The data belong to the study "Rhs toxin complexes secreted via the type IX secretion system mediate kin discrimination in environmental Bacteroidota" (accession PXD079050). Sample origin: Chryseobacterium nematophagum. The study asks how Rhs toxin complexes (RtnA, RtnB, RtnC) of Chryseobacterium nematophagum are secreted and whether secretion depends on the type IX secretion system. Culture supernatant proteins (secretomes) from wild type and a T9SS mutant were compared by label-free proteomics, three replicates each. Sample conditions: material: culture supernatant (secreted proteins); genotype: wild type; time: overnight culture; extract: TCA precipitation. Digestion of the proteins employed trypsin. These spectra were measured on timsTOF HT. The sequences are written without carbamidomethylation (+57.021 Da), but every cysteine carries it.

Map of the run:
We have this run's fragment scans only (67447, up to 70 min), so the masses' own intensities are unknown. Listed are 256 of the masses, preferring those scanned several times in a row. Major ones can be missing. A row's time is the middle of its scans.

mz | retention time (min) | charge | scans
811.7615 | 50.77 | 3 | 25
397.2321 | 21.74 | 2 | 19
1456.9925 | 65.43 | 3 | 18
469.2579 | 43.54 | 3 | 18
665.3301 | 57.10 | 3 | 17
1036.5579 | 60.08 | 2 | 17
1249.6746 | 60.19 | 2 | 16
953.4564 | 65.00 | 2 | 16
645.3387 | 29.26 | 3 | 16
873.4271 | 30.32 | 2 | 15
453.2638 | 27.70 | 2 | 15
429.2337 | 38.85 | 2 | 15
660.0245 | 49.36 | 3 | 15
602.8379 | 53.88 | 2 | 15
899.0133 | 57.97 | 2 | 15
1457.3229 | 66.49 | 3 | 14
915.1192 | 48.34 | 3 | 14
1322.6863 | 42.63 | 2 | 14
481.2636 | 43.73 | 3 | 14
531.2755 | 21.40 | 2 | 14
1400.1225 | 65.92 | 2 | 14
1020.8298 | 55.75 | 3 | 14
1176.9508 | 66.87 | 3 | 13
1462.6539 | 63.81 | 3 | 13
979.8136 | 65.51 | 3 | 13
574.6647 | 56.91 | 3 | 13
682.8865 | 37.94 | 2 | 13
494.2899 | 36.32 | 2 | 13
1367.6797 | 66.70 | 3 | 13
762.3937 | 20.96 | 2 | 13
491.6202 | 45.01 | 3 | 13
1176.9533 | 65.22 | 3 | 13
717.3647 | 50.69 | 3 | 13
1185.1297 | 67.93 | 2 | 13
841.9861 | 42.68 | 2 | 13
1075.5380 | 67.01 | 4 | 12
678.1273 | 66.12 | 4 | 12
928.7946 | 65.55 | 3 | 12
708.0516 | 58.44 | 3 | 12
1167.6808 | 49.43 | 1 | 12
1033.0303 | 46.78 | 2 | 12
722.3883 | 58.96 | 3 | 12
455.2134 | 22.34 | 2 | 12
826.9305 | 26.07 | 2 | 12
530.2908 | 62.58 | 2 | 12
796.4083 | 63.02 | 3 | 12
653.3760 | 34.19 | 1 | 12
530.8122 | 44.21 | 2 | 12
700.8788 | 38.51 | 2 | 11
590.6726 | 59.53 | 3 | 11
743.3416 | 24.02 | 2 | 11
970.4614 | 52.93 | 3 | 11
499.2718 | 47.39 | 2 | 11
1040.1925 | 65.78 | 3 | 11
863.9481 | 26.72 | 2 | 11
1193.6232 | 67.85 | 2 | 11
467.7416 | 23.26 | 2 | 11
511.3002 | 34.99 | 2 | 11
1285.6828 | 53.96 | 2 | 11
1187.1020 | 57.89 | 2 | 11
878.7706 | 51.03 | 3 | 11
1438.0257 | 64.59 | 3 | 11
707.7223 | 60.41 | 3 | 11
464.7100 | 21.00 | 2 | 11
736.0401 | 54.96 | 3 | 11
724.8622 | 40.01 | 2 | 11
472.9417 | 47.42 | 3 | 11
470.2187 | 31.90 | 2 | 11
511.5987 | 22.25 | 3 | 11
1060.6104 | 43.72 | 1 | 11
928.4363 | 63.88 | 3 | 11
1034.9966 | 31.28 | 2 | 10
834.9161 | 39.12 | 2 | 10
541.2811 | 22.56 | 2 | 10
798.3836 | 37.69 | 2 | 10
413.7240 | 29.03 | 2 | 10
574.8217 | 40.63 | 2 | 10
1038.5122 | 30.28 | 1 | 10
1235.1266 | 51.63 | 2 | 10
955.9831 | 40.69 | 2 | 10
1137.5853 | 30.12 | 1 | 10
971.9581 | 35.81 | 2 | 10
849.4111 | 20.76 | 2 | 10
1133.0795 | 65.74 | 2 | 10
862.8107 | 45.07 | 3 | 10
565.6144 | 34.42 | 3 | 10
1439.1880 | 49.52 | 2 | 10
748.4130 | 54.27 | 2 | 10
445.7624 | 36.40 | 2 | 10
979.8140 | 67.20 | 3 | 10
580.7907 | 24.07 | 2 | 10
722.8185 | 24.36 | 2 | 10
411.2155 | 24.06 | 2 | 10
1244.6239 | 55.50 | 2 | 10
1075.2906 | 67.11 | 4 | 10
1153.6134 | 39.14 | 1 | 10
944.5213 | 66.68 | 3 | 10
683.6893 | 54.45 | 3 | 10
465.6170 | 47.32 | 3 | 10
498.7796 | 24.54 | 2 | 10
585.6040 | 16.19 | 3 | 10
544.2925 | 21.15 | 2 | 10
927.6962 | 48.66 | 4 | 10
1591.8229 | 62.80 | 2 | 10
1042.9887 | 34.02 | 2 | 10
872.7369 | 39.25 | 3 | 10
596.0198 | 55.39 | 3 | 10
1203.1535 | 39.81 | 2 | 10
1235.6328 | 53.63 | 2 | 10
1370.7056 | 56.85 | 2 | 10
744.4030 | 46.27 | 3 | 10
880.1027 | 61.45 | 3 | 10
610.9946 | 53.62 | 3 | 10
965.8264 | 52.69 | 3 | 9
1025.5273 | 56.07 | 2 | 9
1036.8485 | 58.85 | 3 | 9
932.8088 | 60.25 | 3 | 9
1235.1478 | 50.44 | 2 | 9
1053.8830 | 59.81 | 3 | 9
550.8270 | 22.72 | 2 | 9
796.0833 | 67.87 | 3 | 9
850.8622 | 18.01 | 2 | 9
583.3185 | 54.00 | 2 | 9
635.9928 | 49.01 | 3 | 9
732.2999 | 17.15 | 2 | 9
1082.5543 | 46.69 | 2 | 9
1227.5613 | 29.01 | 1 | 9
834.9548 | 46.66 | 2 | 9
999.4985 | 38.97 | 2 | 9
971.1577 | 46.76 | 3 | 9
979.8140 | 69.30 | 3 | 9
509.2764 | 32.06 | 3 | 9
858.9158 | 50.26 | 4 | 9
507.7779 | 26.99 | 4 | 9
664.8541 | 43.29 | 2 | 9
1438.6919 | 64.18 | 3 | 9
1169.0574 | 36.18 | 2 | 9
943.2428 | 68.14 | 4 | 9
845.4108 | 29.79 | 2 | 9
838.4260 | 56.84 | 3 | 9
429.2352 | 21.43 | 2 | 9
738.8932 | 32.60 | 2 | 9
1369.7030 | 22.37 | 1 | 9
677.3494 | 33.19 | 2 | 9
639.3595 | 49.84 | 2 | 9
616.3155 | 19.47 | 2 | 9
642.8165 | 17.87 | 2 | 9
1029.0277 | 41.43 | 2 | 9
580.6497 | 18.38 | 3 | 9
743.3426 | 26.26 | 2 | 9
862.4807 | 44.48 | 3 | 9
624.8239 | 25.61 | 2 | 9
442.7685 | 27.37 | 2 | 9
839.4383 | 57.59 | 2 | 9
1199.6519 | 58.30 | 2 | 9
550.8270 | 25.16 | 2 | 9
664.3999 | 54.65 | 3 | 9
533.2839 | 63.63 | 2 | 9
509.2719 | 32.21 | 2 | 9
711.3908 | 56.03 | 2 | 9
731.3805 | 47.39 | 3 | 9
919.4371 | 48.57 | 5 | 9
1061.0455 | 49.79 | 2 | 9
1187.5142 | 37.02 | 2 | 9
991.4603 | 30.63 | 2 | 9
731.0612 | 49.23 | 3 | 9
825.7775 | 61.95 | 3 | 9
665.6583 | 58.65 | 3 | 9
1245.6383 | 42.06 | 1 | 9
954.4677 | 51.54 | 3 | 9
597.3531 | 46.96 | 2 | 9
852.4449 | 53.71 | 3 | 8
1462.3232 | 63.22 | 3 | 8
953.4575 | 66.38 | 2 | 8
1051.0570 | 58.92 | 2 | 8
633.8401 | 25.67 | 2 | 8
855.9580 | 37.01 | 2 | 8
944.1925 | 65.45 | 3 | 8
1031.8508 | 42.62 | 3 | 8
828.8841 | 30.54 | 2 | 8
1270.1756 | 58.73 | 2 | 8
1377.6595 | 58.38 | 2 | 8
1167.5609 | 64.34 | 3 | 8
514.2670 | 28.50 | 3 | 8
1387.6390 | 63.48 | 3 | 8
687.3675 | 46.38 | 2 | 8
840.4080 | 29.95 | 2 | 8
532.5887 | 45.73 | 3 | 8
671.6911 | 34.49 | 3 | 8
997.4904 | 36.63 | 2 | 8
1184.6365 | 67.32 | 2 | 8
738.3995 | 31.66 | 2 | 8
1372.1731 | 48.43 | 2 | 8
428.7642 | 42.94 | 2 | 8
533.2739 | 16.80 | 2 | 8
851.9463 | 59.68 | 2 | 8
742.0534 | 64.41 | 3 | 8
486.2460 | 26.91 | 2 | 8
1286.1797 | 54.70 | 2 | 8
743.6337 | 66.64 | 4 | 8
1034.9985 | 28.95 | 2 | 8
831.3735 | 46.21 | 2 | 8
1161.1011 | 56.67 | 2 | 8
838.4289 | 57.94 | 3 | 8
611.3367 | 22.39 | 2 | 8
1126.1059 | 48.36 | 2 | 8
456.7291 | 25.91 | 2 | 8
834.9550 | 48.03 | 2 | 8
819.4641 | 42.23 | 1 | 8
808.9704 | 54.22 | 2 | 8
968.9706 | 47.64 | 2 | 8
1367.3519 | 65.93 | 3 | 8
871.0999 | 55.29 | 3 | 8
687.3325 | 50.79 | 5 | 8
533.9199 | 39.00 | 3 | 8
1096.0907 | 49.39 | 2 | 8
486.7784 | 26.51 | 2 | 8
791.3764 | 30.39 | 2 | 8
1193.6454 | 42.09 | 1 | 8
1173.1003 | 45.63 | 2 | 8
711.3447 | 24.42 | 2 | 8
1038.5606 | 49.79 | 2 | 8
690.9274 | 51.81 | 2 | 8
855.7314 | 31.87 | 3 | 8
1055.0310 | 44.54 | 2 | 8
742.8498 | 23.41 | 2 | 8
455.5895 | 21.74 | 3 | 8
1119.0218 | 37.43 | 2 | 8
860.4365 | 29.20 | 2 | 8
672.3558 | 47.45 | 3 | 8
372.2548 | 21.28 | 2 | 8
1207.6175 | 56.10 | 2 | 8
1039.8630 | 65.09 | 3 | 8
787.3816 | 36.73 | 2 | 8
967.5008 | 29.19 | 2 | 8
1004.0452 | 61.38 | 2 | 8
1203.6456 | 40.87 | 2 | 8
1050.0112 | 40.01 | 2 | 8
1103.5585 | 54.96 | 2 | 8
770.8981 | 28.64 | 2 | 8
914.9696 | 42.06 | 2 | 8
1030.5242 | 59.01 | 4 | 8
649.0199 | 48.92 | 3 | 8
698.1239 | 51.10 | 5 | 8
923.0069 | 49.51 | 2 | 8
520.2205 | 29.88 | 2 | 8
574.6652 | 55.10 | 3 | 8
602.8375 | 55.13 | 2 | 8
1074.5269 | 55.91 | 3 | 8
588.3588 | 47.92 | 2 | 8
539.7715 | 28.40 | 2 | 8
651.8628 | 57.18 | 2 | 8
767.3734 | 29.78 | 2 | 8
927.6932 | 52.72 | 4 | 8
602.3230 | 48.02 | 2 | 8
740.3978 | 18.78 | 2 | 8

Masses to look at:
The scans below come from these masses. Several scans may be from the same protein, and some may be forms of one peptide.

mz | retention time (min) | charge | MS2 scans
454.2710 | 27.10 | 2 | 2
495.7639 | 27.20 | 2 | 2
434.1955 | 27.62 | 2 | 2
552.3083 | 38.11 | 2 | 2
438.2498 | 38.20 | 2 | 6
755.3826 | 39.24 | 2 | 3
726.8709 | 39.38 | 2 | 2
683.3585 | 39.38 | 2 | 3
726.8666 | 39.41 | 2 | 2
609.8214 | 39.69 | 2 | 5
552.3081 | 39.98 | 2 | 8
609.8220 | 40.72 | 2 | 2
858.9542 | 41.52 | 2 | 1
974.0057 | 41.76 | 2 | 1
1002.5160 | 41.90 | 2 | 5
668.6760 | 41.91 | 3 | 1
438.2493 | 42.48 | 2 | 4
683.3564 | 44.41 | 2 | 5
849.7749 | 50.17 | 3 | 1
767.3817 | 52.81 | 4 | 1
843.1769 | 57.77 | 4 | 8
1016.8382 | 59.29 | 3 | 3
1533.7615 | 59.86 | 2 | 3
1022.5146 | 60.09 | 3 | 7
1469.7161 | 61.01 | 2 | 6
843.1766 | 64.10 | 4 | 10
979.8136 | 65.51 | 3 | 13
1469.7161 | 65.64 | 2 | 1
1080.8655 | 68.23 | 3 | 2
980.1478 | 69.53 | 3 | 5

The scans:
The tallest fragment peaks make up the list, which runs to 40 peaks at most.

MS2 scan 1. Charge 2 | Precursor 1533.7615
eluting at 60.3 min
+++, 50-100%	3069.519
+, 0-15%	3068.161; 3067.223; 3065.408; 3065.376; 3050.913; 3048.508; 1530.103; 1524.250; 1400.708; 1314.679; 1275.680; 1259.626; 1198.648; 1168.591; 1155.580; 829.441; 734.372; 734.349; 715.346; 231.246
Putative IDs:
#1 EAGNFTISLEGTEGLFSN[Deamidated]GQAIYLYDKK: 50%
#2 EAGNFTISLEGTEGLFSNGQAIYLYDKK at M+1: 5%
#3 anything else: 45%
From: T9SS C-terminal target domain-containing protein (D1632_04965, A0A3M7LFJ5), if the peptide is right
Ion assignments under the best match: {"y(6)": 829.441, "y(10)": 1198.648, "y(12)": 1400.708, "b(7)-H2O": 715.346}

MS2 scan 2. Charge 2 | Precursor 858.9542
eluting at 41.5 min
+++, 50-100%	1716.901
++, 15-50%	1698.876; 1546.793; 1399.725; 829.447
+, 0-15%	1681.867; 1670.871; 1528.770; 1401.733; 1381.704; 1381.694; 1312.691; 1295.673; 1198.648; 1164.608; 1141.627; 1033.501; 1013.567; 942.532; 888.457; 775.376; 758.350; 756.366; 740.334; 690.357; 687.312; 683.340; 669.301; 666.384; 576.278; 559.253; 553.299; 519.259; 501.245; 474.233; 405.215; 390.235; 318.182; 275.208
Putative IDs:
#1 GLFSNGQAIYLYDKK: 99%
From: T9SS C-terminal target domain-containing protein (D1632_04965, A0A3M7LFJ5)
Ion assignments: {"y(2)": 275.208, "y(3)": 390.235, "y(4)": 553.299, "y(5)": 666.384, "y(6)": 829.447, "y(7)": 942.532, "y(8)": 1013.567, "y(9)": 1141.627, "y(10)": 1198.648, "y(11)": 1312.691, "y(12)": 1399.725, "y(13)": 1546.793, "b(3)": 318.182, "b(4)": 405.215, "b(5)": 519.259, "b(6)": 576.278, "b(8)": 775.376, "b(9)": 888.457, "b(11)": 1164.608, "y(11)-NH3": 1295.673, "y(12)-H2O": 1381.704, "y(13)-H2O": 1528.770, "b(5)-H2O": 501.245, "b(6)-NH3": 559.253, "b(7)-NH3": 687.312, "b(8)-NH3": 758.350, "p": 1716.901}

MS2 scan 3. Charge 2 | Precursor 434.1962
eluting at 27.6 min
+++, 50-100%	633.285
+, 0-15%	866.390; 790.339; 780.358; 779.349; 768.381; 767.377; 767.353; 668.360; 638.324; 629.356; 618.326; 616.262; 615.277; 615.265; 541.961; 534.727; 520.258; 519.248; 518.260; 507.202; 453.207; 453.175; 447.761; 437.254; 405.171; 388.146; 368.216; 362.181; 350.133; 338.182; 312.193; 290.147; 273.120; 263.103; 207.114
Putative IDs:
#1 SFDIDDR: 99%
From: T9SS C-terminal target domain-containing protein (D1632_04965, A0A3M7LFJ5)
Ion assignments: {"y(2)": 290.147, "y(3)": 405.171, "y(4)": 518.260, "y(5)": 633.285, "y(6)": 780.358, "b(3)": 350.133, "y(2)-NH3": 273.120, "y(3)-NH3": 388.146, "y(5)-H2O": 615.277, "y(5)-NH3": 616.262, "a(2)": 207.114, "internal FD": 263.103}

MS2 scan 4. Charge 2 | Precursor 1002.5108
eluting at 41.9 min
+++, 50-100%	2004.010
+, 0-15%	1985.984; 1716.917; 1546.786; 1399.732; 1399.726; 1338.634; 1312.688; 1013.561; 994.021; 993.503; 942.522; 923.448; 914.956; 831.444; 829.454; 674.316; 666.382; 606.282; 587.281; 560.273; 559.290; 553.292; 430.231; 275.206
Relative to scan 2, the neutral mass is about 287.11 Da heavier. Recurring here: scan 2's y(4), y(5), y(6), y(7), y(8), y(11), y(12) and y(13).
Putative IDs:
#1 GTEGLFSNGQAIYLYDKK: 99%
From: T9SS C-terminal target domain-containing protein (D1632_04965, A0A3M7LFJ5)
Ion assignments: {"y(2)": 275.206, "y(4)": 553.292, "y(5)": 666.382, "y(6)": 829.454, "y(7)": 942.522, "y(8)": 1013.561, "y(11)": 1312.688, "y(12)": 1399.726, "y(13)": 1546.786, "y(15)": 1716.917, "b(13)": 1338.634, "y(16)-NH3²⁺": 914.956, "b(6)-H2O": 587.281, "b(7)-H2O": 674.316, "p-H2O²⁺": 993.503, "p": 2004.010}

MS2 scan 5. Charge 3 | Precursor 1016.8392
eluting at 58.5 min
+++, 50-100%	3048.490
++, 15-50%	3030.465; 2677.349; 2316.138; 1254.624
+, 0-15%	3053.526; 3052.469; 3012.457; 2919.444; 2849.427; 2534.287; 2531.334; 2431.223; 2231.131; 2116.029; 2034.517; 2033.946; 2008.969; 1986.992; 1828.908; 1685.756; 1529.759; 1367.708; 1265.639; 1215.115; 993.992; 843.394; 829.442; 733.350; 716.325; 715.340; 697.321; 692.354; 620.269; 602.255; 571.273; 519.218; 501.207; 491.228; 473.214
Putative IDs:
#1 EAGNFTISLEGTEGLFSN[Ammonia-loss]GQAIYLYDKK: 25%
#2 EAGNFTISLEGTEGLFSNGQ[Ammonia-loss]AIYLYDKK: 10%
#3 anything else: 65%
Same sequence; the site is what is uncertain.
From: T9SS C-terminal target domain-containing protein (D1632_04965, A0A3M7LFJ5), if the peptide is right
Ion assignments under the best match: {"y(6)": 829.442, "y(13)": 1529.759, "y(16)": 1828.908, "y(18)": 1986.992, "y(18)²⁺": 993.992, "y(19)": 2116.029, "y(21)": 2316.138, "y(22)²⁺": 1215.115, "y(23)²⁺": 1265.639, "y(24)": 2677.349, "y(27)": 2919.444, "b(5)": 519.218, "b(6)": 620.269, "b(7)": 733.350, "b(5)-H2O": 501.207, "b(6)-H2O": 602.255, "b(7)-H2O": 715.340, "b(7)-NH3": 716.325, "a(5)": 491.228, "p": 3048.490}

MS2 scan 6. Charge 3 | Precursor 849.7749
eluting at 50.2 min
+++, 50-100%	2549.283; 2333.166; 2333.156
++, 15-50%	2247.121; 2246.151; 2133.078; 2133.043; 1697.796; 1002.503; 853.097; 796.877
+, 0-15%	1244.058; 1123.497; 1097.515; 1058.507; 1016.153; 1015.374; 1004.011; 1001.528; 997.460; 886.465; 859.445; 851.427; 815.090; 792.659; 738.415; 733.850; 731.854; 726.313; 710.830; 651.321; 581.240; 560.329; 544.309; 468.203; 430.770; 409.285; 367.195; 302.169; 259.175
Putative IDs:
#1 TISLEGTEGLFSNGQAIYLYDKK: 60%
#2 anything else: 40%
From: T9SS C-terminal target domain-containing protein (D1632_04965, A0A3M7LFJ5), if the peptide is right
Ion assignments: {"y(18)²⁺": 1002.503, "y(19)": 2133.043, "y(20)": 2246.151, "y(21)": 2333.166, "b(3)": 302.169, "b(10)": 1001.528, "y(19)-NH3²⁺": 1058.507}

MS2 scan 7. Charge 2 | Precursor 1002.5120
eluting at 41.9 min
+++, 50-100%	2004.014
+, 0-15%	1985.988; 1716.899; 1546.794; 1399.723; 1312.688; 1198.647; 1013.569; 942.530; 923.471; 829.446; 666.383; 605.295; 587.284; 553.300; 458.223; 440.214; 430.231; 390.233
Same precursor as scan 4 and at about the same time. The peaks in common include that scan's y(5), y(6), y(7), y(8), y(11), y(12), y(13) and y(15).
Putative IDs:
#1 GTEGLFSNGQAIYLYDKK: 99%
From: T9SS C-terminal target domain-containing protein (D1632_04965, A0A3M7LFJ5)
Ion assignments: {"y(3)": 390.233, "y(4)": 553.300, "y(5)": 666.383, "y(6)": 829.446, "y(7)": 942.530, "y(8)": 1013.569, "y(10)": 1198.647, "y(11)": 1312.688, "y(12)": 1399.723, "y(13)": 1546.794, "y(15)": 1716.899, "y(16)²⁺": 923.471, "b(5)": 458.223, "b(6)": 605.295, "b(5)-H2O": 440.214, "b(6)-H2O": 587.284, "a(5)": 430.231, "p": 2004.014}

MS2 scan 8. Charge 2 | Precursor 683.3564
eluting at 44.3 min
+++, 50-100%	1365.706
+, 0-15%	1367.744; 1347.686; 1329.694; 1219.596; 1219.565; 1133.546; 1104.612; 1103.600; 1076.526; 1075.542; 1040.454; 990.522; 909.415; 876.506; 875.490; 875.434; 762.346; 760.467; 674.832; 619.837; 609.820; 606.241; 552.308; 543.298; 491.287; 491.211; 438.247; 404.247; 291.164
Putative IDs:
#1 FDIDDRISLGSK: 99%
From: T9SS C-terminal target domain-containing protein (D1632_04965, A0A3M7LFJ5)
Ion assignments: {"y(3)": 291.164, "y(4)": 404.247, "y(5)": 491.287, "y(7)": 760.467, "y(8)": 875.490, "y(8)²⁺": 438.247, "y(9)": 990.522, "y(10)": 1103.600, "y(10)²⁺": 552.308, "y(11)²⁺": 609.820, "b(4)": 491.211, "b(5)": 606.241, "b(6)": 762.346, "b(7)": 875.434, "b(9)": 1075.542, "b(11)": 1219.596, "y(10)-H2O²⁺": 543.298, "p-NH3²⁺": 674.832, "p": 1365.706, "y(10) isotope": 1104.612}

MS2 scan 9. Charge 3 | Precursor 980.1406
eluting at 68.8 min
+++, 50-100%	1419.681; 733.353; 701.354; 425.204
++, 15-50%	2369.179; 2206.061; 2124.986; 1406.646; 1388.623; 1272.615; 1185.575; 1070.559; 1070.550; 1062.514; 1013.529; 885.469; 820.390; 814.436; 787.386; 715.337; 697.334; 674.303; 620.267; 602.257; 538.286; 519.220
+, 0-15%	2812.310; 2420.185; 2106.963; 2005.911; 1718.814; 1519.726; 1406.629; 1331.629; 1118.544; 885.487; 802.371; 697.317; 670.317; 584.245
Putative IDs:
#1 EAGNFTISLEGTEGLFSN[Deamidated]GQAIYLYDK: 99%
From: T9SS C-terminal target domain-containing protein (D1632_04965, A0A3M7LFJ5)
Ion assignments: {"y(3)": 425.204, "y(4)": 538.286, "y(5)": 701.354, "y(6)": 814.436, "y(7)": 885.469, "y(8)": 1013.529, "y(9)": 1070.550, "y(10)": 1185.575, "y(11)": 1272.615, "y(12)": 1419.681, "y(15)": 1718.814, "y(20)": 2206.061, "y(22)": 2420.185, "b(5)": 519.220, "b(6)": 620.267, "b(7)": 733.353, "b(8)": 820.390, "b(10)": 1062.514, "b(14)": 1406.646, "b(15)": 1519.726, "b(21)": 2124.986, "b(6)-H2O": 602.257, "b(7)-H2O": 715.337, "b(8)-H2O": 802.371, "b(13)-H2O": 1331.629, "b(14)-H2O": 1388.623, "b(21)-H2O": 2106.963}

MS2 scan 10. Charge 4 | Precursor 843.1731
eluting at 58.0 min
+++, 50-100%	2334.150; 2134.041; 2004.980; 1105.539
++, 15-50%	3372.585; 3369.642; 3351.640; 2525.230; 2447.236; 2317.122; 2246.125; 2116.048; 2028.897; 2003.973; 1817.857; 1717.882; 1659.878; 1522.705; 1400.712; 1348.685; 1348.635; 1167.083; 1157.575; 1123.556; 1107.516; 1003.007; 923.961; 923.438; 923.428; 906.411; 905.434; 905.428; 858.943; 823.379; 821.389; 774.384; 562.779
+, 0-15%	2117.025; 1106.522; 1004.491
Putative IDs:
#1 FREAGNFTISLEGTEGLFSN[Deamidated]GQAIYLYDKK: 65%
#2 FREAGNFTISLEGTEGLFSNGQ[Deamidated]AIYLYDKK: 20%
#3 anything else: 15%
Same sequence; the site is what is uncertain.
From: T9SS C-terminal target domain-containing protein (D1632_04965, A0A3M7LFJ5)
Ion assignments under the best match: {"y(12)": 1400.712, "y(13)²⁺": 774.384, "y(15)": 1717.882, "y(16)²⁺": 923.961, "y(18)": 2004.980, "y(18)²⁺": 1003.007, "y(19)": 2134.041, "y(21)": 2334.150, "y(22)": 2447.236, "b(8)": 923.438, "b(10)": 1123.556, "y(19)-H2O": 2116.048, "y(19)-NH3": 2117.025, "y(21)-NH3": 2317.122, "b(8)-H2O": 905.428, "b(8)-NH3": 906.411, "b(10)-H2O": 1105.539, "b(10)-NH3": 1106.522, "b(12)-NH3": 1348.635}

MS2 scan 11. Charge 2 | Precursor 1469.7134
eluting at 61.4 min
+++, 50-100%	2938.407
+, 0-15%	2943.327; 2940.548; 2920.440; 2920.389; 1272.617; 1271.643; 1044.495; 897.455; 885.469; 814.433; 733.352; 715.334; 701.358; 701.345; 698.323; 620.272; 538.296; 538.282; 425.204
The same neutral mass as scan 9, at another charge, but 7 min earlier. The peaks in common include scan 9's b(6), b(7), y(3), y(4), y(5), y(6), y(7) and y(11).
Putative IDs:
#1 EAGNFTISLEGTEGLFSN[Deamidated]GQAIYLYDK: 50%
#2 EAGNFTISLEGTEGLFSNGQAIYLYDK at M+1: 20%
#3 EAGNFTISLEGTEGLFSNGQ[Deamidated]AIYLYDK: 10%
#4 anything else: 20%
From: T9SS C-terminal target domain-containing protein (D1632_04965, A0A3M7LFJ5)
Ion assignments under the best match: {"y(3)": 425.204, "y(4)": 538.282, "y(5)": 701.345, "y(6)": 814.433, "y(7)": 885.469, "y(11)": 1272.617, "b(6)": 620.272, "b(7)": 733.352, "b(7)-H2O": 715.334, "b(10)-H2O": 1044.495, "p": 2938.407}

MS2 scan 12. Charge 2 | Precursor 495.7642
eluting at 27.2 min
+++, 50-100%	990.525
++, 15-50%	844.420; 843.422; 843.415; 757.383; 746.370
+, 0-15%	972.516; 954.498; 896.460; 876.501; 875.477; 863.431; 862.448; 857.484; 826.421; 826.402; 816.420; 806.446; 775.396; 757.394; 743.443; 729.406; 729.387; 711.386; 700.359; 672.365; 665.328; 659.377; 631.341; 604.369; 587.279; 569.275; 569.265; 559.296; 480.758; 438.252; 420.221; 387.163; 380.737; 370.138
Compared with scan 8, the neutral mass is about 375.18 Da lighter. The peaks in common include that scan's y(8)²⁺. Shifted by that mass: scan 8's b(6) to 387.163 (b(3) here), b(9) to 700.359 (b(6) here), b(11) to 844.420 (b(8) here).
Putative IDs:
#1 DDRISLGSK: 99%
From: T9SS C-terminal target domain-containing protein (D1632_04965, A0A3M7LFJ5)
Ion assignments: {"y(6)": 604.369, "y(7)²⁺": 380.737, "y(8)²⁺": 438.252, "b(3)": 387.163, "b(5)": 587.279, "b(6)": 700.359, "b(7)": 757.383, "b(8)": 844.420, "y(7)-NH3": 743.443, "y(8)-H2O": 857.484, "b(3)-NH3": 370.138, "b(5)-H2O": 569.265, "b(8)-H2O": 826.402, "a(6)": 672.365, "a(7)": 729.387, "a(8)": 816.420, "p": 990.525}

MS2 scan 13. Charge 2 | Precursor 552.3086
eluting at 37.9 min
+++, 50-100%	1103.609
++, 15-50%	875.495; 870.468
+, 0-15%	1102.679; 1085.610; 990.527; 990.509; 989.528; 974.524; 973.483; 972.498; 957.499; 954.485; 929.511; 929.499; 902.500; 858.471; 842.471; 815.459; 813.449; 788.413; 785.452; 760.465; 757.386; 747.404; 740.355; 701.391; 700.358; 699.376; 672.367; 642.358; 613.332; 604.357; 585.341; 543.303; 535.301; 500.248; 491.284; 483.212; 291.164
Relative to scan 12, this peptide measures about 113.09 Da heavier. Shared peaks include scan 12's y(6). Shifted by that mass: scan 12's b(3) to 500.248 (b(4) here), b(5) to 700.358 (b(6) here), b(6) to 813.449 (b(7) here), b(7) to 870.468 (b(8) here), b(8) to 957.499 (b(9) here).
Putative IDs:
#1 IDDRISLGSK: 99%
From: T9SS C-terminal target domain-containing protein (D1632_04965, A0A3M7LFJ5)
Ion assignments: {"y(3)": 291.164, "y(5)": 491.284, "y(6)": 604.357, "y(7)": 760.465, "y(8)": 875.495, "y(9)": 990.527, "b(4)": 500.248, "b(5)": 613.332, "b(6)": 700.358, "b(7)": 813.449, "b(8)": 870.468, "b(9)": 957.499, "y(8)-NH3": 858.471, "y(9)-H2O": 972.498, "y(9)-NH3": 973.483, "b(4)-NH3": 483.212, "a(6)": 672.367, "a(7)": 785.452, "a(8)": 842.471, "a(9)": 929.511, "p-H2O²⁺": 543.303, "p": 1103.609}

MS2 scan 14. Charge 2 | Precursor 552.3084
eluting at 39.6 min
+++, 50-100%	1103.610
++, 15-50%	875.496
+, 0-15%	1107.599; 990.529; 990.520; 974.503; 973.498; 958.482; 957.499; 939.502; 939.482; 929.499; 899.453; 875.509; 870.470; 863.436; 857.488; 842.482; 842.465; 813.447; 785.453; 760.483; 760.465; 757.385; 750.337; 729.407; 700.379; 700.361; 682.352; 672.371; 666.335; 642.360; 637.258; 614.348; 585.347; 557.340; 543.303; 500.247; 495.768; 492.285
The same precursor as scan 13, but 2 min later. Shared peaks include scan 13's b(4), b(6), b(7), b(8), b(9), y(7), y(8) and y(9).
Putative IDs:
#1 IDDRISLGSK: 99%
From: T9SS C-terminal target domain-containing protein (D1632_04965, A0A3M7LFJ5)
Ion assignments: {"y(7)": 760.465, "y(8)": 875.496, "y(9)": 990.520, "y(9)²⁺": 495.768, "b(4)": 500.247, "b(6)": 700.361, "b(7)": 813.447, "b(8)": 870.470, "b(9)": 957.499, "y(8)-H2O": 857.488, "y(9)-NH3": 973.498, "b(6)-H2O": 682.352, "b(9)-H2O": 939.482, "a(6)": 672.371, "a(7)": 785.453, "p-H2O²⁺": 543.303, "p": 1103.610}

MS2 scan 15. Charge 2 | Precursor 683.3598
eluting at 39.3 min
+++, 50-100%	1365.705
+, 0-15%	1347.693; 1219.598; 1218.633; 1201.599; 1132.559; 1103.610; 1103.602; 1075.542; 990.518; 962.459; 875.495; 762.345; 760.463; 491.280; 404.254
The same precursor as scan 8, but 5 min earlier. Shared peaks include that scan's b(9), b(11), y(4), y(5), y(7), y(8), y(9) and y(10).
Putative IDs:
#1 FDIDDRISLGSK: 99%
From: T9SS C-terminal target domain-containing protein (D1632_04965, A0A3M7LFJ5)
Ion assignments: {"y(4)": 404.254, "y(5)": 491.280, "y(7)": 760.463, "y(8)": 875.495, "y(9)": 990.518, "y(10)": 1103.602, "y(11)": 1218.633, "b(6)": 762.345, "b(8)": 962.459, "b(9)": 1075.542, "b(10)": 1132.559, "b(11)": 1219.598, "b(11)-H2O": 1201.599, "p": 1365.705}

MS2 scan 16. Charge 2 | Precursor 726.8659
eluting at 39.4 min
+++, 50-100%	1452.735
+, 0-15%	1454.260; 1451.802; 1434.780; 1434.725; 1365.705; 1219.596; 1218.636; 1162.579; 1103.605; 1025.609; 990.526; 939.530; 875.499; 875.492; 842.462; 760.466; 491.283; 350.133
Relative to scan 15, this peptide measures about 87.01 Da heavier. The peaks in common include that scan's y(5), y(7), y(8), y(9), y(10) and y(11). Shifted by that mass: scan 15's b(9) to 1162.579 (b(10) here), b(10) to 1219.596 (b(11) here).
Putative IDs:
#1 SFDIDDRISLGSK: 99%
From: T9SS C-terminal target domain-containing protein (D1632_04965, A0A3M7LFJ5)
Ion assignments: {"y(5)": 491.283, "y(7)": 760.466, "y(8)": 875.492, "y(9)": 990.526, "y(10)": 1103.605, "y(11)": 1218.636, "y(12)": 1365.705, "b(3)": 350.133, "b(10)": 1162.579, "b(11)": 1219.596, "p": 1452.735}

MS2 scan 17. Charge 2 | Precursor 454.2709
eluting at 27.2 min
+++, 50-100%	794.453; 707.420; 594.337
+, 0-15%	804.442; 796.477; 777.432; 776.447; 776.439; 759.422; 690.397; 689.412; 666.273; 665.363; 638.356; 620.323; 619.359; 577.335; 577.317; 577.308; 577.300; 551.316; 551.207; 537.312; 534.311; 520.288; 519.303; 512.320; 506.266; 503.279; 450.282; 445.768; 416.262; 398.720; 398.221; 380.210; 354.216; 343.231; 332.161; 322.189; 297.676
Putative IDs:
#1 ISLGSKFR: 99%
From: T9SS C-terminal target domain-containing protein (D1632_04965, A0A3M7LFJ5)
Ion assignments: {"y(2)": 322.189, "y(3)": 450.282, "y(4)": 537.312, "y(5)": 594.337, "y(5)²⁺": 297.676, "y(6)": 707.420, "y(6)²⁺": 354.216, "y(7)": 794.453, "y(4)-H2O": 519.303, "y(4)-NH3": 520.288, "y(5)-NH3": 577.308, "y(6)-H2O": 689.412, "y(6)-NH3": 690.397, "y(7)-H2O": 776.439, "y(7)-NH3": 777.432}

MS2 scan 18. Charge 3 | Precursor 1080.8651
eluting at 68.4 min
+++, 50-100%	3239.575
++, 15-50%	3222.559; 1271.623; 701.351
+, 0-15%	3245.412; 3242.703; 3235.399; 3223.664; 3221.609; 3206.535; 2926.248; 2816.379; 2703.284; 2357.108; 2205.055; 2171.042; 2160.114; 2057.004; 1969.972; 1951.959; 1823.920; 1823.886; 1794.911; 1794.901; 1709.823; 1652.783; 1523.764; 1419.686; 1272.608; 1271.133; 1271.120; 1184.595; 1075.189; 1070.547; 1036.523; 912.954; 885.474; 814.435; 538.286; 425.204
Compared with scan 9, this peptide measures about 302.17 Da heavier. The peaks in common include scan 9's y(3), y(4), y(5), y(6), y(7) and y(9).
Putative IDs:
#1 FREAGNFTISLEGTEGLFSNGQAIYLYDK: 90%
From: T9SS C-terminal target domain-containing protein (D1632_04965, A0A3M7LFJ5)
Ion assignments: {"y(3)": 425.204, "y(4)": 538.286, "y(5)": 701.351, "y(6)": 814.435, "y(7)": 885.474, "y(9)": 1070.547, "y(10)": 1184.595, "y(11)": 1271.623, "y(20)": 2205.055, "b(9)": 1036.523, "b(14)": 1523.764, "b(15)": 1652.783, "b(16)": 1709.823, "b(18)": 1969.972, "b(19)": 2057.004, "b(20)": 2171.042, "b(25)": 2703.284, "b(26)": 2816.379, "b(18)-H2O": 1951.959, "p-NH3³⁺": 1075.189}

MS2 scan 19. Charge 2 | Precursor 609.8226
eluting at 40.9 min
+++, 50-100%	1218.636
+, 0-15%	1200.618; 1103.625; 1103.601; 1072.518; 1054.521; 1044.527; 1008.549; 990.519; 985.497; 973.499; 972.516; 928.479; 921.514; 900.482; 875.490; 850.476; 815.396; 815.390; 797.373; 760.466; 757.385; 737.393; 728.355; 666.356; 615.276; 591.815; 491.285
Relative to scan 13, the neutral mass is about 115.03 Da heavier. Recurring here: that scan's y(5), y(7), y(8) and y(9). Moved by the same mass: that scan's b(4) to 615.276 (b(5) here), b(5) to 728.355 (b(6) here), b(6) to 815.390 (b(7) here), b(7) to 928.479 (b(8) here), b(8) to 985.497 (b(9) here).
Putative IDs:
#1 DIDDRISLGSK: 99%
From: T9SS C-terminal target domain-containing protein (D1632_04965, A0A3M7LFJ5)
Ion assignments: {"y(5)": 491.285, "y(7)": 760.466, "y(8)": 875.490, "y(9)": 990.519, "y(10)": 1103.601, "b(5)": 615.276, "b(6)": 728.355, "b(7)": 815.390, "b(8)": 928.479, "b(9)": 985.497, "b(10)": 1072.518, "y(9)-H2O": 972.516, "y(9)-NH3": 973.499, "b(7)-H2O": 797.373, "b(10)-H2O": 1054.521, "a(8)": 900.482, "a(10)": 1044.527, "p": 1218.636}

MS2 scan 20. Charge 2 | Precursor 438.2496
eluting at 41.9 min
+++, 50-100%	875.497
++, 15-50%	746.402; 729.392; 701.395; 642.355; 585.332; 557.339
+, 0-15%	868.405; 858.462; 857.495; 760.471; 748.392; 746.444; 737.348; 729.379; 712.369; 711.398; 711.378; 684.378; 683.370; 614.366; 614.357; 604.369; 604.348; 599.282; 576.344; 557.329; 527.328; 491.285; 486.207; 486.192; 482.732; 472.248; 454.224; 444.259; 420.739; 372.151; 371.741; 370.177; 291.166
Against scan 12, the neutral mass is about 115.03 Da lighter. Shared peaks include that scan's y(6). Moved by the same mass: that scan's b(5) to 472.248 (b(4) here), b(6) to 585.332 (b(5) here), b(7) to 642.355 (b(6) here), b(8) to 729.392 (b(7) here).
Putative IDs:
#1 DRISLGSK: 99%
From: T9SS C-terminal target domain-containing protein (D1632_04965, A0A3M7LFJ5)
Ion assignments: {"y(3)": 291.166, "y(5)": 491.285, "y(6)": 604.369, "y(7)": 760.471, "b(4)": 472.248, "b(5)": 585.332, "b(6)": 642.355, "b(7)": 729.392, "b(7)-H2O": 711.378, "b(7)-NH3": 712.369, "a(4)": 444.259, "a(5)": 557.339, "a(6)": 614.366, "a(7)": 701.395, "p": 875.497}

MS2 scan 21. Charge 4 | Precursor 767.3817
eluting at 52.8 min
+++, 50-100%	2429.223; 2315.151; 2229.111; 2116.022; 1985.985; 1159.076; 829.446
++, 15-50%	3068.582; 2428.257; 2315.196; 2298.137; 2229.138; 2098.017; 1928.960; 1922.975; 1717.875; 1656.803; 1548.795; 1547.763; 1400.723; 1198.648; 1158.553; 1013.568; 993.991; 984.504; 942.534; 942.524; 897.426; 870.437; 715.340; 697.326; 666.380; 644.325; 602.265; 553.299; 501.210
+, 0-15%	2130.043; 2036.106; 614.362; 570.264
Against scan 9, the neutral mass is about 128.10 Da heavier. Moved by the same mass: that scan's y(3) to 553.299 (y(4) here), y(4) to 666.380 (y(5) here), y(5) to 829.446 (y(6) here), y(6) to 942.534 (y(7) here), y(7) to 1013.568 (y(8) here).
Putative IDs:
#1 EAGNFTISLEGTEGLFSN[Deamidated]GQAIYLYDKK: 85%
#2 anything else: 15%
From: T9SS C-terminal target domain-containing protein (D1632_04965, A0A3M7LFJ5)
Ion assignments: {"y(4)": 553.299, "y(5)": 666.380, "y(6)": 829.446, "y(7)": 942.534, "y(8)": 1013.568, "y(10)": 1198.648, "y(12)": 1400.723, "y(13)": 1547.763, "y(15)": 1717.875, "y(18)-H2O²⁺": 993.991, "y(19)-H2O": 2116.022, "y(20)-H2O": 2229.111, "y(21)-H2O²⁺": 1158.553, "y(21)-NH3²⁺": 1159.076, "y(22)-H2O": 2429.223, "b(5)-H2O": 501.210, "b(6)-H2O": 602.265, "b(7)-H2O": 715.340}

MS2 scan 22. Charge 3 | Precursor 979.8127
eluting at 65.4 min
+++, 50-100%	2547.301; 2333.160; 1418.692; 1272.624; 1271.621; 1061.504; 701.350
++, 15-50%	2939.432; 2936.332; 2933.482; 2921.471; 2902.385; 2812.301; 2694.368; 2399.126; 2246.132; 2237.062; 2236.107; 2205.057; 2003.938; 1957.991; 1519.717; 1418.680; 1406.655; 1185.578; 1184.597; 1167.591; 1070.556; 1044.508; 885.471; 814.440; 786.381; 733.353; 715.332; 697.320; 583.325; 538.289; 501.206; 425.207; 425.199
Compared with scan 9, the neutral mass is about 0.98 Da lighter. The peaks in common include scan 9's b(14), b(15), y(3), y(4), y(5), y(6), y(7) and y(9). Shifted by that mass: scan 9's y(10) to 1184.597, y(11) to 1271.621, y(12) to 1418.692, y(20) to 2205.057.
Putative IDs:
#1 EAGNFTISLEGTEGLFSNGQAIYLYDK: 90%
From: T9SS C-terminal target domain-containing protein (D1632_04965, A0A3M7LFJ5)
Ion assignments: {"y(3)": 425.199, "y(4)": 538.289, "y(5)": 701.350, "y(6)": 814.440, "y(7)": 885.471, "y(9)": 1070.556, "y(10)": 1184.597, "y(11)": 1271.621, "y(12)": 1418.692, "y(20)": 2205.057, "b(7)": 733.353, "b(14)": 1406.655, "b(15)": 1519.717, "b(22)": 2237.062, "y(10)-NH3": 1167.591, "y(14)-NH3²⁺": 786.381, "b(5)-H2O": 501.206, "b(7)-H2O": 715.332, "b(10)-H2O": 1044.508, "y(11) isotope": 1272.624}

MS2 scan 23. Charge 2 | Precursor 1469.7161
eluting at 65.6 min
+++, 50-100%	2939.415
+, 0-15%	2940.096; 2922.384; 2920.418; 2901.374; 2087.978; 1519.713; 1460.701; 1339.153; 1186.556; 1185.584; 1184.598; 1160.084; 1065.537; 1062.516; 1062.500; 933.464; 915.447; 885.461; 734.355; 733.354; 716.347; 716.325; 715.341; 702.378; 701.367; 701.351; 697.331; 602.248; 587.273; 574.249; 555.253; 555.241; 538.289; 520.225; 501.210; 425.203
Putative IDs:
#1 EAGNFTISLEGTEGLFSNGQAIYLYDK at M+1: 50%
#2 EAGNFTISLEGTEGLFSN[Deamidated]GQAIYLYDK: 30%
#3 EAGNFTISLEGTEGLFSNGQ[Deamidated]AIYLYDK: 5%
#4 anything else: 15%
From: T9SS C-terminal target domain-containing protein (D1632_04965, A0A3M7LFJ5)
Ion assignments under the best match: {"y(3)": 425.203, "y(4)": 538.289, "y(5)": 701.351, "y(7)": 885.461, "y(10)": 1184.598, "b(7)": 733.354, "b(9)": 933.464, "b(10)": 1062.516, "b(15)": 1519.713, "b(5)-H2O": 501.210, "b(6)-H2O": 602.248, "b(7)-H2O": 715.341, "b(7)-NH3": 716.325, "b(9)-H2O": 915.447, "p-NH3²⁺": 1460.701, "b(7)-H2O isotope": 716.347, "b(7) isotope": 734.355}

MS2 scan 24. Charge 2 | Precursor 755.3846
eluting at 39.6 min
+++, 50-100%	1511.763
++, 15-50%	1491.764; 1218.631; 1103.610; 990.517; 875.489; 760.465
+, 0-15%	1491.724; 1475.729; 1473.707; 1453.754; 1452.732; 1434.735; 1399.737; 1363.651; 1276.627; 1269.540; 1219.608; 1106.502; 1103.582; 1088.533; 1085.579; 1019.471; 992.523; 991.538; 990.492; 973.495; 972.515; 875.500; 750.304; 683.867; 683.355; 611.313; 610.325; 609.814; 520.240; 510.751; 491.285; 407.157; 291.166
Relative to scan 16, this peptide measures about 57.04 Da heavier. Shared peaks include scan 16's y(5), y(7), y(8), y(9), y(10) and y(11). Shifted by that mass: scan 16's b(10) to 1219.608 (b(11) here), b(11) to 1276.627 (b(12) here).
Putative IDs:
#1 GSFDIDDRISLGSK: 99%
From: T9SS C-terminal target domain-containing protein (D1632_04965, A0A3M7LFJ5)
Ion assignments: {"y(3)": 291.166, "y(5)": 491.285, "y(7)": 760.465, "y(8)": 875.489, "y(9)": 990.517, "y(10)": 1103.610, "y(11)": 1218.631, "y(11)²⁺": 609.814, "y(12)²⁺": 683.355, "y(13)": 1452.732, "b(4)": 407.157, "b(5)": 520.240, "b(7)": 750.304, "b(9)": 1019.471, "b(10)": 1106.502, "b(11)": 1219.608, "b(12)": 1276.627, "b(13)": 1363.651, "y(9)-H2O": 972.515, "y(9)-NH3": 973.495, "y(10)-H2O": 1085.579, "y(13)-H2O": 1434.735}

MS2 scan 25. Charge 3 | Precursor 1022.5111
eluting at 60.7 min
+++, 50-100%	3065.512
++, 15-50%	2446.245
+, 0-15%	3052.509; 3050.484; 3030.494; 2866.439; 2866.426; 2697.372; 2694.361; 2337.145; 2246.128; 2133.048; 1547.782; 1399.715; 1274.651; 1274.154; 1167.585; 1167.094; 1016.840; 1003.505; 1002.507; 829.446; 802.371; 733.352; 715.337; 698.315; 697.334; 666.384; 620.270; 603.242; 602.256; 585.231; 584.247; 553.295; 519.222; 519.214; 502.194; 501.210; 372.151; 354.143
Compared with scan 21, the neutral mass is about 0.99 Da lighter. The peaks in common include that scan's y(4), y(5) and y(6). Moved by the same mass: that scan's y(12) to 1399.715.
Putative IDs:
#1 EAGNFTISLEGTEGLFSNGQAIYLYDKK: 90%
From: T9SS C-terminal target domain-containing protein (D1632_04965, A0A3M7LFJ5)
Ion assignments: {"y(4)": 553.295, "y(5)": 666.384, "y(6)": 829.446, "y(12)": 1399.715, "y(18)²⁺": 1002.507, "y(19)": 2133.048, "y(20)": 2246.128, "y(21)²⁺": 1167.094, "y(22)": 2446.245, "y(23)²⁺": 1274.154, "y(24)": 2694.361, "b(4)": 372.151, "b(5)": 519.222, "b(6)": 620.270, "b(7)": 733.352, "b(4)-H2O": 354.143, "b(5)-H2O": 501.210, "b(5)-NH3": 502.194, "b(6)-H2O": 602.256, "b(6)-NH3": 603.242, "b(7)-H2O": 715.337, "b(8)-H2O": 802.371, "p-NH3³⁺": 1016.840, "p": 3065.512, "y(23)²⁺ isotope": 1274.651}

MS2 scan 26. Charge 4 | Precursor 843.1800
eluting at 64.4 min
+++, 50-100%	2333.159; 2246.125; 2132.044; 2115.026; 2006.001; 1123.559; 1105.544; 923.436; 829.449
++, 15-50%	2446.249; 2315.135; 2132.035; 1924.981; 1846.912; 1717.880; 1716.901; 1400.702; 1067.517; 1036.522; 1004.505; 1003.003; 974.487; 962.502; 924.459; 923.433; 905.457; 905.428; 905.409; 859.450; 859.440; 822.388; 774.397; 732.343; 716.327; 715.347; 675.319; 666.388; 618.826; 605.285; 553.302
Against scan 21, this peptide measures about 303.19 Da heavier. Shared peaks include scan 21's y(4), y(5), y(6), y(12) and y(15).
Putative IDs:
#1 FREAGNFTISLEGTEGLFSN[Deamidated]GQAIYLYDKK: 75%
#2 FREAGNFTISLEGTEGLFSNGQ[Deamidated]AIYLYDKK: 20%
Same sequence; the site is what is uncertain.
From: T9SS C-terminal target domain-containing protein (D1632_04965, A0A3M7LFJ5)
Ion assignments under the best match: {"y(4)": 553.302, "y(5)": 666.388, "y(6)": 829.449, "y(12)": 1400.702, "y(13)²⁺": 774.397, "y(15)": 1717.880, "y(15)²⁺": 859.440, "y(16)": 1846.912, "y(17)²⁺": 974.487, "y(18)²⁺": 1003.003, "y(19)²⁺": 1067.517, "b(6)": 675.319, "b(7)": 822.388, "b(8)": 923.436, "b(9)": 1036.522, "b(10)": 1123.559, "b(11)²⁺": 618.826, "b(8)-H2O": 905.428, "b(10)-H2O": 1105.544}

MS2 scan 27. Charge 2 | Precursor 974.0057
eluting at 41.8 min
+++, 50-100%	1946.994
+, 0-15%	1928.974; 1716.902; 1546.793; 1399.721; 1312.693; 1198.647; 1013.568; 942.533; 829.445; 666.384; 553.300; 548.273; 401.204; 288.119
Compared with scan 4, this peptide measures about 57.01 Da lighter. Recurring here: scan 4's y(5), y(6), y(7), y(8), y(11), y(12), y(13) and y(15).
Putative IDs:
#1 TEGLFSNGQAIYLYDKK: 99%
From: T9SS C-terminal target domain-containing protein (D1632_04965, A0A3M7LFJ5)
Ion assignments: {"y(4)": 553.300, "y(5)": 666.384, "y(6)": 829.445, "y(7)": 942.533, "y(8)": 1013.568, "y(10)": 1198.647, "y(11)": 1312.693, "y(12)": 1399.721, "y(13)": 1546.793, "y(15)": 1716.902, "b(3)": 288.119, "b(4)": 401.204, "b(5)": 548.273, "p": 1946.994}

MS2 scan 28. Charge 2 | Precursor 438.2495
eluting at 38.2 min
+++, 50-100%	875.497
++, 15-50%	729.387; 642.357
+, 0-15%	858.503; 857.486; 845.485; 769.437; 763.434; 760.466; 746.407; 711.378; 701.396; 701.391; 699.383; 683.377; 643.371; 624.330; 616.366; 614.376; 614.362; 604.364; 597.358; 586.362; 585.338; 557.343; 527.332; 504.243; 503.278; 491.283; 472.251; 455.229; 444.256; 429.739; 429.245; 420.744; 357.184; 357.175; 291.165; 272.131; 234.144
The same precursor as scan 20, but 4 min earlier. Recurring here: scan 20's b(4), b(5), b(6), b(7), y(3), y(5), y(6) and y(7).
Putative IDs:
#1 DRISLGSK: 99%
From: T9SS C-terminal target domain-containing protein (D1632_04965, A0A3M7LFJ5)
Ion assignments: {"y(2)": 234.144, "y(3)": 291.165, "y(5)": 491.283, "y(6)": 604.364, "y(7)": 760.466, "b(2)": 272.131, "b(4)": 472.251, "b(5)": 585.338, "b(6)": 642.357, "b(7)": 729.387, "b(4)-NH3": 455.229, "b(7)-H2O": 711.378, "a(4)": 444.256, "a(5)": 557.343, "a(6)": 614.362, "a(7)": 701.391, "p-H2O²⁺": 429.245, "p-NH3²⁺": 429.739, "p": 875.497}

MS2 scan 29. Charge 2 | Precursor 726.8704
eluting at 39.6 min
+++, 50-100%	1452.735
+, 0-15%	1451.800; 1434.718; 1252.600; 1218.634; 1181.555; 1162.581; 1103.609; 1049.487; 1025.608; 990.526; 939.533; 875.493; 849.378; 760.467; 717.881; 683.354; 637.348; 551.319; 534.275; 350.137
The same precursor as scan 16 and at about the same time. Shared peaks include scan 16's b(3), b(10), y(7), y(8), y(9), y(10) and y(11).
Putative IDs:
#1 SFDIDDRISLGSK: 99%
From: T9SS C-terminal target domain-containing protein (D1632_04965, A0A3M7LFJ5)
Ion assignments: {"y(7)": 760.467, "y(8)": 875.493, "y(9)": 990.526, "y(10)": 1103.609, "y(11)": 1218.634, "y(12)²⁺": 683.354, "b(3)": 350.137, "b(7)": 849.378, "b(9)": 1049.487, "b(10)": 1162.581, "p": 1452.735}

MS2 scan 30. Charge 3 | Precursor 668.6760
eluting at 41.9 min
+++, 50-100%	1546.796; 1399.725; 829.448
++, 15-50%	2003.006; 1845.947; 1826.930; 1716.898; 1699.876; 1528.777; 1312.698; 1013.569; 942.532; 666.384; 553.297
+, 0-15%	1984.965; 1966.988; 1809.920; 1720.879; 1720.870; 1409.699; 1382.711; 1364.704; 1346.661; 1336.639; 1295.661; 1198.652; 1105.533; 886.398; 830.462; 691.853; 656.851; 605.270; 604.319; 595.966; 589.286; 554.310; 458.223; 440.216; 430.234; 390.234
The same neutral mass as scan 4, at another charge and at about the same time. Recurring here: scan 4's y(5), y(6), y(7), y(8), y(11), y(12), y(13) and y(15).
Putative IDs:
#1 GTEGLFSNGQAIYLYDKK: 99%
From: T9SS C-terminal target domain-containing protein (D1632_04965, A0A3M7LFJ5)
Ion assignments: {"y(3)": 390.234, "y(4)": 553.297, "y(5)": 666.384, "y(6)": 829.448, "y(7)": 942.532, "y(8)": 1013.569, "y(10)": 1198.652, "y(11)": 1312.698, "y(11)²⁺": 656.851, "y(12)": 1399.725, "y(13)": 1546.796, "y(15)": 1716.898, "y(16)": 1845.947, "b(5)": 458.223, "y(11)-NH3": 1295.661, "y(12)-NH3²⁺": 691.853, "y(13)-H2O": 1528.777, "y(15)-NH3": 1699.876, "b(5)-H2O": 440.216, "a(5)": 430.234}

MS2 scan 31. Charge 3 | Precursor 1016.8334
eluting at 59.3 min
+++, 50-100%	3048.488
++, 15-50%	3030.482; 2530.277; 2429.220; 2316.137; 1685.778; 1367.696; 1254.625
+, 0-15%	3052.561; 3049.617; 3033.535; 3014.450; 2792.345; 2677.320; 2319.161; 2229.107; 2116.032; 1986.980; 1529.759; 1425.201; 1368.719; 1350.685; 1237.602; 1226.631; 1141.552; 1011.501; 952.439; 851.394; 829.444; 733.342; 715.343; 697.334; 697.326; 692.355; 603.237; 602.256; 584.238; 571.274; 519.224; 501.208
Putative IDs:
#1 EAGNFTISLEGTEGLFSN[Ammonia-loss]GQAIYLYDKK: 25%
#2 EAGNFTISLEGTEGLFSNGQ[Ammonia-loss]AIYLYDKK: 10%
#3 anything else: 65%
Same sequence; the site is what is uncertain.
From: T9SS C-terminal target domain-containing protein (D1632_04965, A0A3M7LFJ5), if the peptide is right
Ion assignments under the best match: {"y(6)": 829.444, "y(13)": 1529.759, "y(18)": 1986.980, "y(19)": 2116.032, "y(20)": 2229.107, "y(21)": 2316.137, "y(22)": 2429.220, "y(23)": 2530.277, "y(24)": 2677.320, "b(5)": 519.224, "b(7)": 733.342, "b(5)-H2O": 501.208, "b(6)-H2O": 602.256, "b(6)-NH3": 603.237, "b(7)-H2O": 715.343, "p": 3048.488}

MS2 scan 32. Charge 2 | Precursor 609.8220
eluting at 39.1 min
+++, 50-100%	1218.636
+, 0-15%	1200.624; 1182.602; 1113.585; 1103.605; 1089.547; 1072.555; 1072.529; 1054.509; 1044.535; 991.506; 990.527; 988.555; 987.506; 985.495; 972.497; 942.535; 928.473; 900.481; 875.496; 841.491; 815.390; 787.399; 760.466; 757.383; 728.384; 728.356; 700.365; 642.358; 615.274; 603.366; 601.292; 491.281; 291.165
The same precursor as scan 19, but 2 min earlier. The peaks in common include scan 19's b(8), b(9), b(10), y(5), y(7), y(8), y(9) and y(10).
Putative IDs:
#1 DIDDRISLGSK: 99%
From: T9SS C-terminal target domain-containing protein (D1632_04965, A0A3M7LFJ5)
Ion assignments: {"y(3)": 291.165, "y(5)": 491.281, "y(7)": 760.466, "y(8)": 875.496, "y(9)": 990.527, "y(10)": 1103.605, "b(5)": 615.274, "b(6)": 728.356, "b(7)": 815.390, "b(8)": 928.473, "b(9)": 985.495, "b(10)": 1072.529, "b(10)-H2O": 1054.509, "a(6)": 700.365, "a(7)": 787.399, "a(8)": 900.481, "a(10)": 1044.535, "p": 1218.636}

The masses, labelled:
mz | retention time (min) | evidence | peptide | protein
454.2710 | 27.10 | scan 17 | ISLGSKFR | T9SS C-terminal target domain-containing protein (A0A3M7LFJ5)
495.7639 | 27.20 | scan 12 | DDRISLGSK | T9SS C-terminal target domain-containing protein (A0A3M7LFJ5)
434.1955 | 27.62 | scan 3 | SFDIDDR | T9SS C-terminal target domain-containing protein (A0A3M7LFJ5)
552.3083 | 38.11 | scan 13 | IDDRISLGSK | T9SS C-terminal target domain-containing protein (A0A3M7LFJ5)
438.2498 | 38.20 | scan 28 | DRISLGSK | T9SS C-terminal target domain-containing protein (A0A3M7LFJ5)
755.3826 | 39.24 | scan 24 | GSFDIDDRISLGSK | T9SS C-terminal target domain-containing protein (A0A3M7LFJ5)
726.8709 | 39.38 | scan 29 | SFDIDDRISLGSK | T9SS C-terminal target domain-containing protein (A0A3M7LFJ5)
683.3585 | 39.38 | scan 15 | FDIDDRISLGSK | T9SS C-terminal target domain-containing protein (A0A3M7LFJ5)
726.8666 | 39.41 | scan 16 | SFDIDDRISLGSK | T9SS C-terminal target domain-containing protein (A0A3M7LFJ5)
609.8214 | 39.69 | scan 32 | DIDDRISLGSK | T9SS C-terminal target domain-containing protein (A0A3M7LFJ5)
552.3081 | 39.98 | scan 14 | IDDRISLGSK | T9SS C-terminal target domain-containing protein (A0A3M7LFJ5)
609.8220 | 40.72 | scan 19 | DIDDRISLGSK | T9SS C-terminal target domain-containing protein (A0A3M7LFJ5)
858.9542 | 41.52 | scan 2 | GLFSNGQAIYLYDKK | T9SS C-terminal target domain-containing protein (A0A3M7LFJ5)
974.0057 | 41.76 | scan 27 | TEGLFSNGQAIYLYDKK | T9SS C-terminal target domain-containing protein (A0A3M7LFJ5)
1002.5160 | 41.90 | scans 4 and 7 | GTEGLFSNGQAIYLYDKK | T9SS C-terminal target domain-containing protein (A0A3M7LFJ5)
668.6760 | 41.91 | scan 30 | GTEGLFSNGQAIYLYDKK | T9SS C-terminal target domain-containing protein (A0A3M7LFJ5)
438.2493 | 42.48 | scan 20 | DRISLGSK | T9SS C-terminal target domain-containing protein (A0A3M7LFJ5)
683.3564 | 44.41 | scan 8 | FDIDDRISLGSK | T9SS C-terminal target domain-containing protein (A0A3M7LFJ5)
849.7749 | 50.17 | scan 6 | TISLEGTEGLFSNGQAIYLYDKK (uncertain) | T9SS C-terminal target domain-containing protein (A0A3M7LFJ5), if the peptide is right
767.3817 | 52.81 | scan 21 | EAGNFTISLEGTEGLFSN[Deamidated]GQAIYLYDKK | T9SS C-terminal target domain-containing protein (A0A3M7LFJ5)
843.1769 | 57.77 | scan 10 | FREAGNFTISLEGTEGLFSN[Deamidated]GQAIYLYDKK (site uncertain) | T9SS C-terminal target domain-containing protein (A0A3M7LFJ5)
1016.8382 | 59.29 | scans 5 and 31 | EAGNFTISLEGTEGLFSN[Ammonia-loss]GQAIYLYDKK (only a guess) | T9SS C-terminal target domain-containing protein (A0A3M7LFJ5), if the peptide is right
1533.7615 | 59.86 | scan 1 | EAGNFTISLEGTEGLFSN[Deamidated]GQAIYLYDKK (uncertain) | T9SS C-terminal target domain-containing protein (A0A3M7LFJ5), if the peptide is right
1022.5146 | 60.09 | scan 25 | EAGNFTISLEGTEGLFSNGQAIYLYDKK | T9SS C-terminal target domain-containing protein (A0A3M7LFJ5)
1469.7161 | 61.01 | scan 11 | EAGNFTISLEGTEGLFSN[Deamidated]GQAIYLYDK (modification uncertain) | T9SS C-terminal target domain-containing protein (A0A3M7LFJ5)
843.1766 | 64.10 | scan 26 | FREAGNFTISLEGTEGLFSN[Deamidated]GQAIYLYDKK (site uncertain) | T9SS C-terminal target domain-containing protein (A0A3M7LFJ5)
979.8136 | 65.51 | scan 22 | EAGNFTISLEGTEGLFSNGQAIYLYDK | T9SS C-terminal target domain-containing protein (A0A3M7LFJ5)
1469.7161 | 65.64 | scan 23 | EAGNFTISLEGTEGLFSNGQAIYLYDK at M+1 (modification uncertain) | T9SS C-terminal target domain-containing protein (A0A3M7LFJ5)
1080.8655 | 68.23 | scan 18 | FREAGNFTISLEGTEGLFSNGQAIYLYDK | T9SS C-terminal target domain-containing protein (A0A3M7LFJ5)
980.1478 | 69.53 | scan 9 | EAGNFTISLEGTEGLFSN[Deamidated]GQAIYLYDK | T9SS C-terminal target domain-containing protein (A0A3M7LFJ5)

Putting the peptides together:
- Scans 2, 3, 4, 7, 8, 9, 10, 11, 12, 13, 14, 15, 16, 17, 18, 19, 20, 21, 22, 23, 24, 25, 26, 27, 28, 29, 30 and 32: 16 peptides of T9SS C-terminal target domain-containing protein (D1632_04965, A0A3M7LFJ5). These scans cover residues 648-691 of its 806 residues. Scans 1, 5, 6 and 31 may belong here too.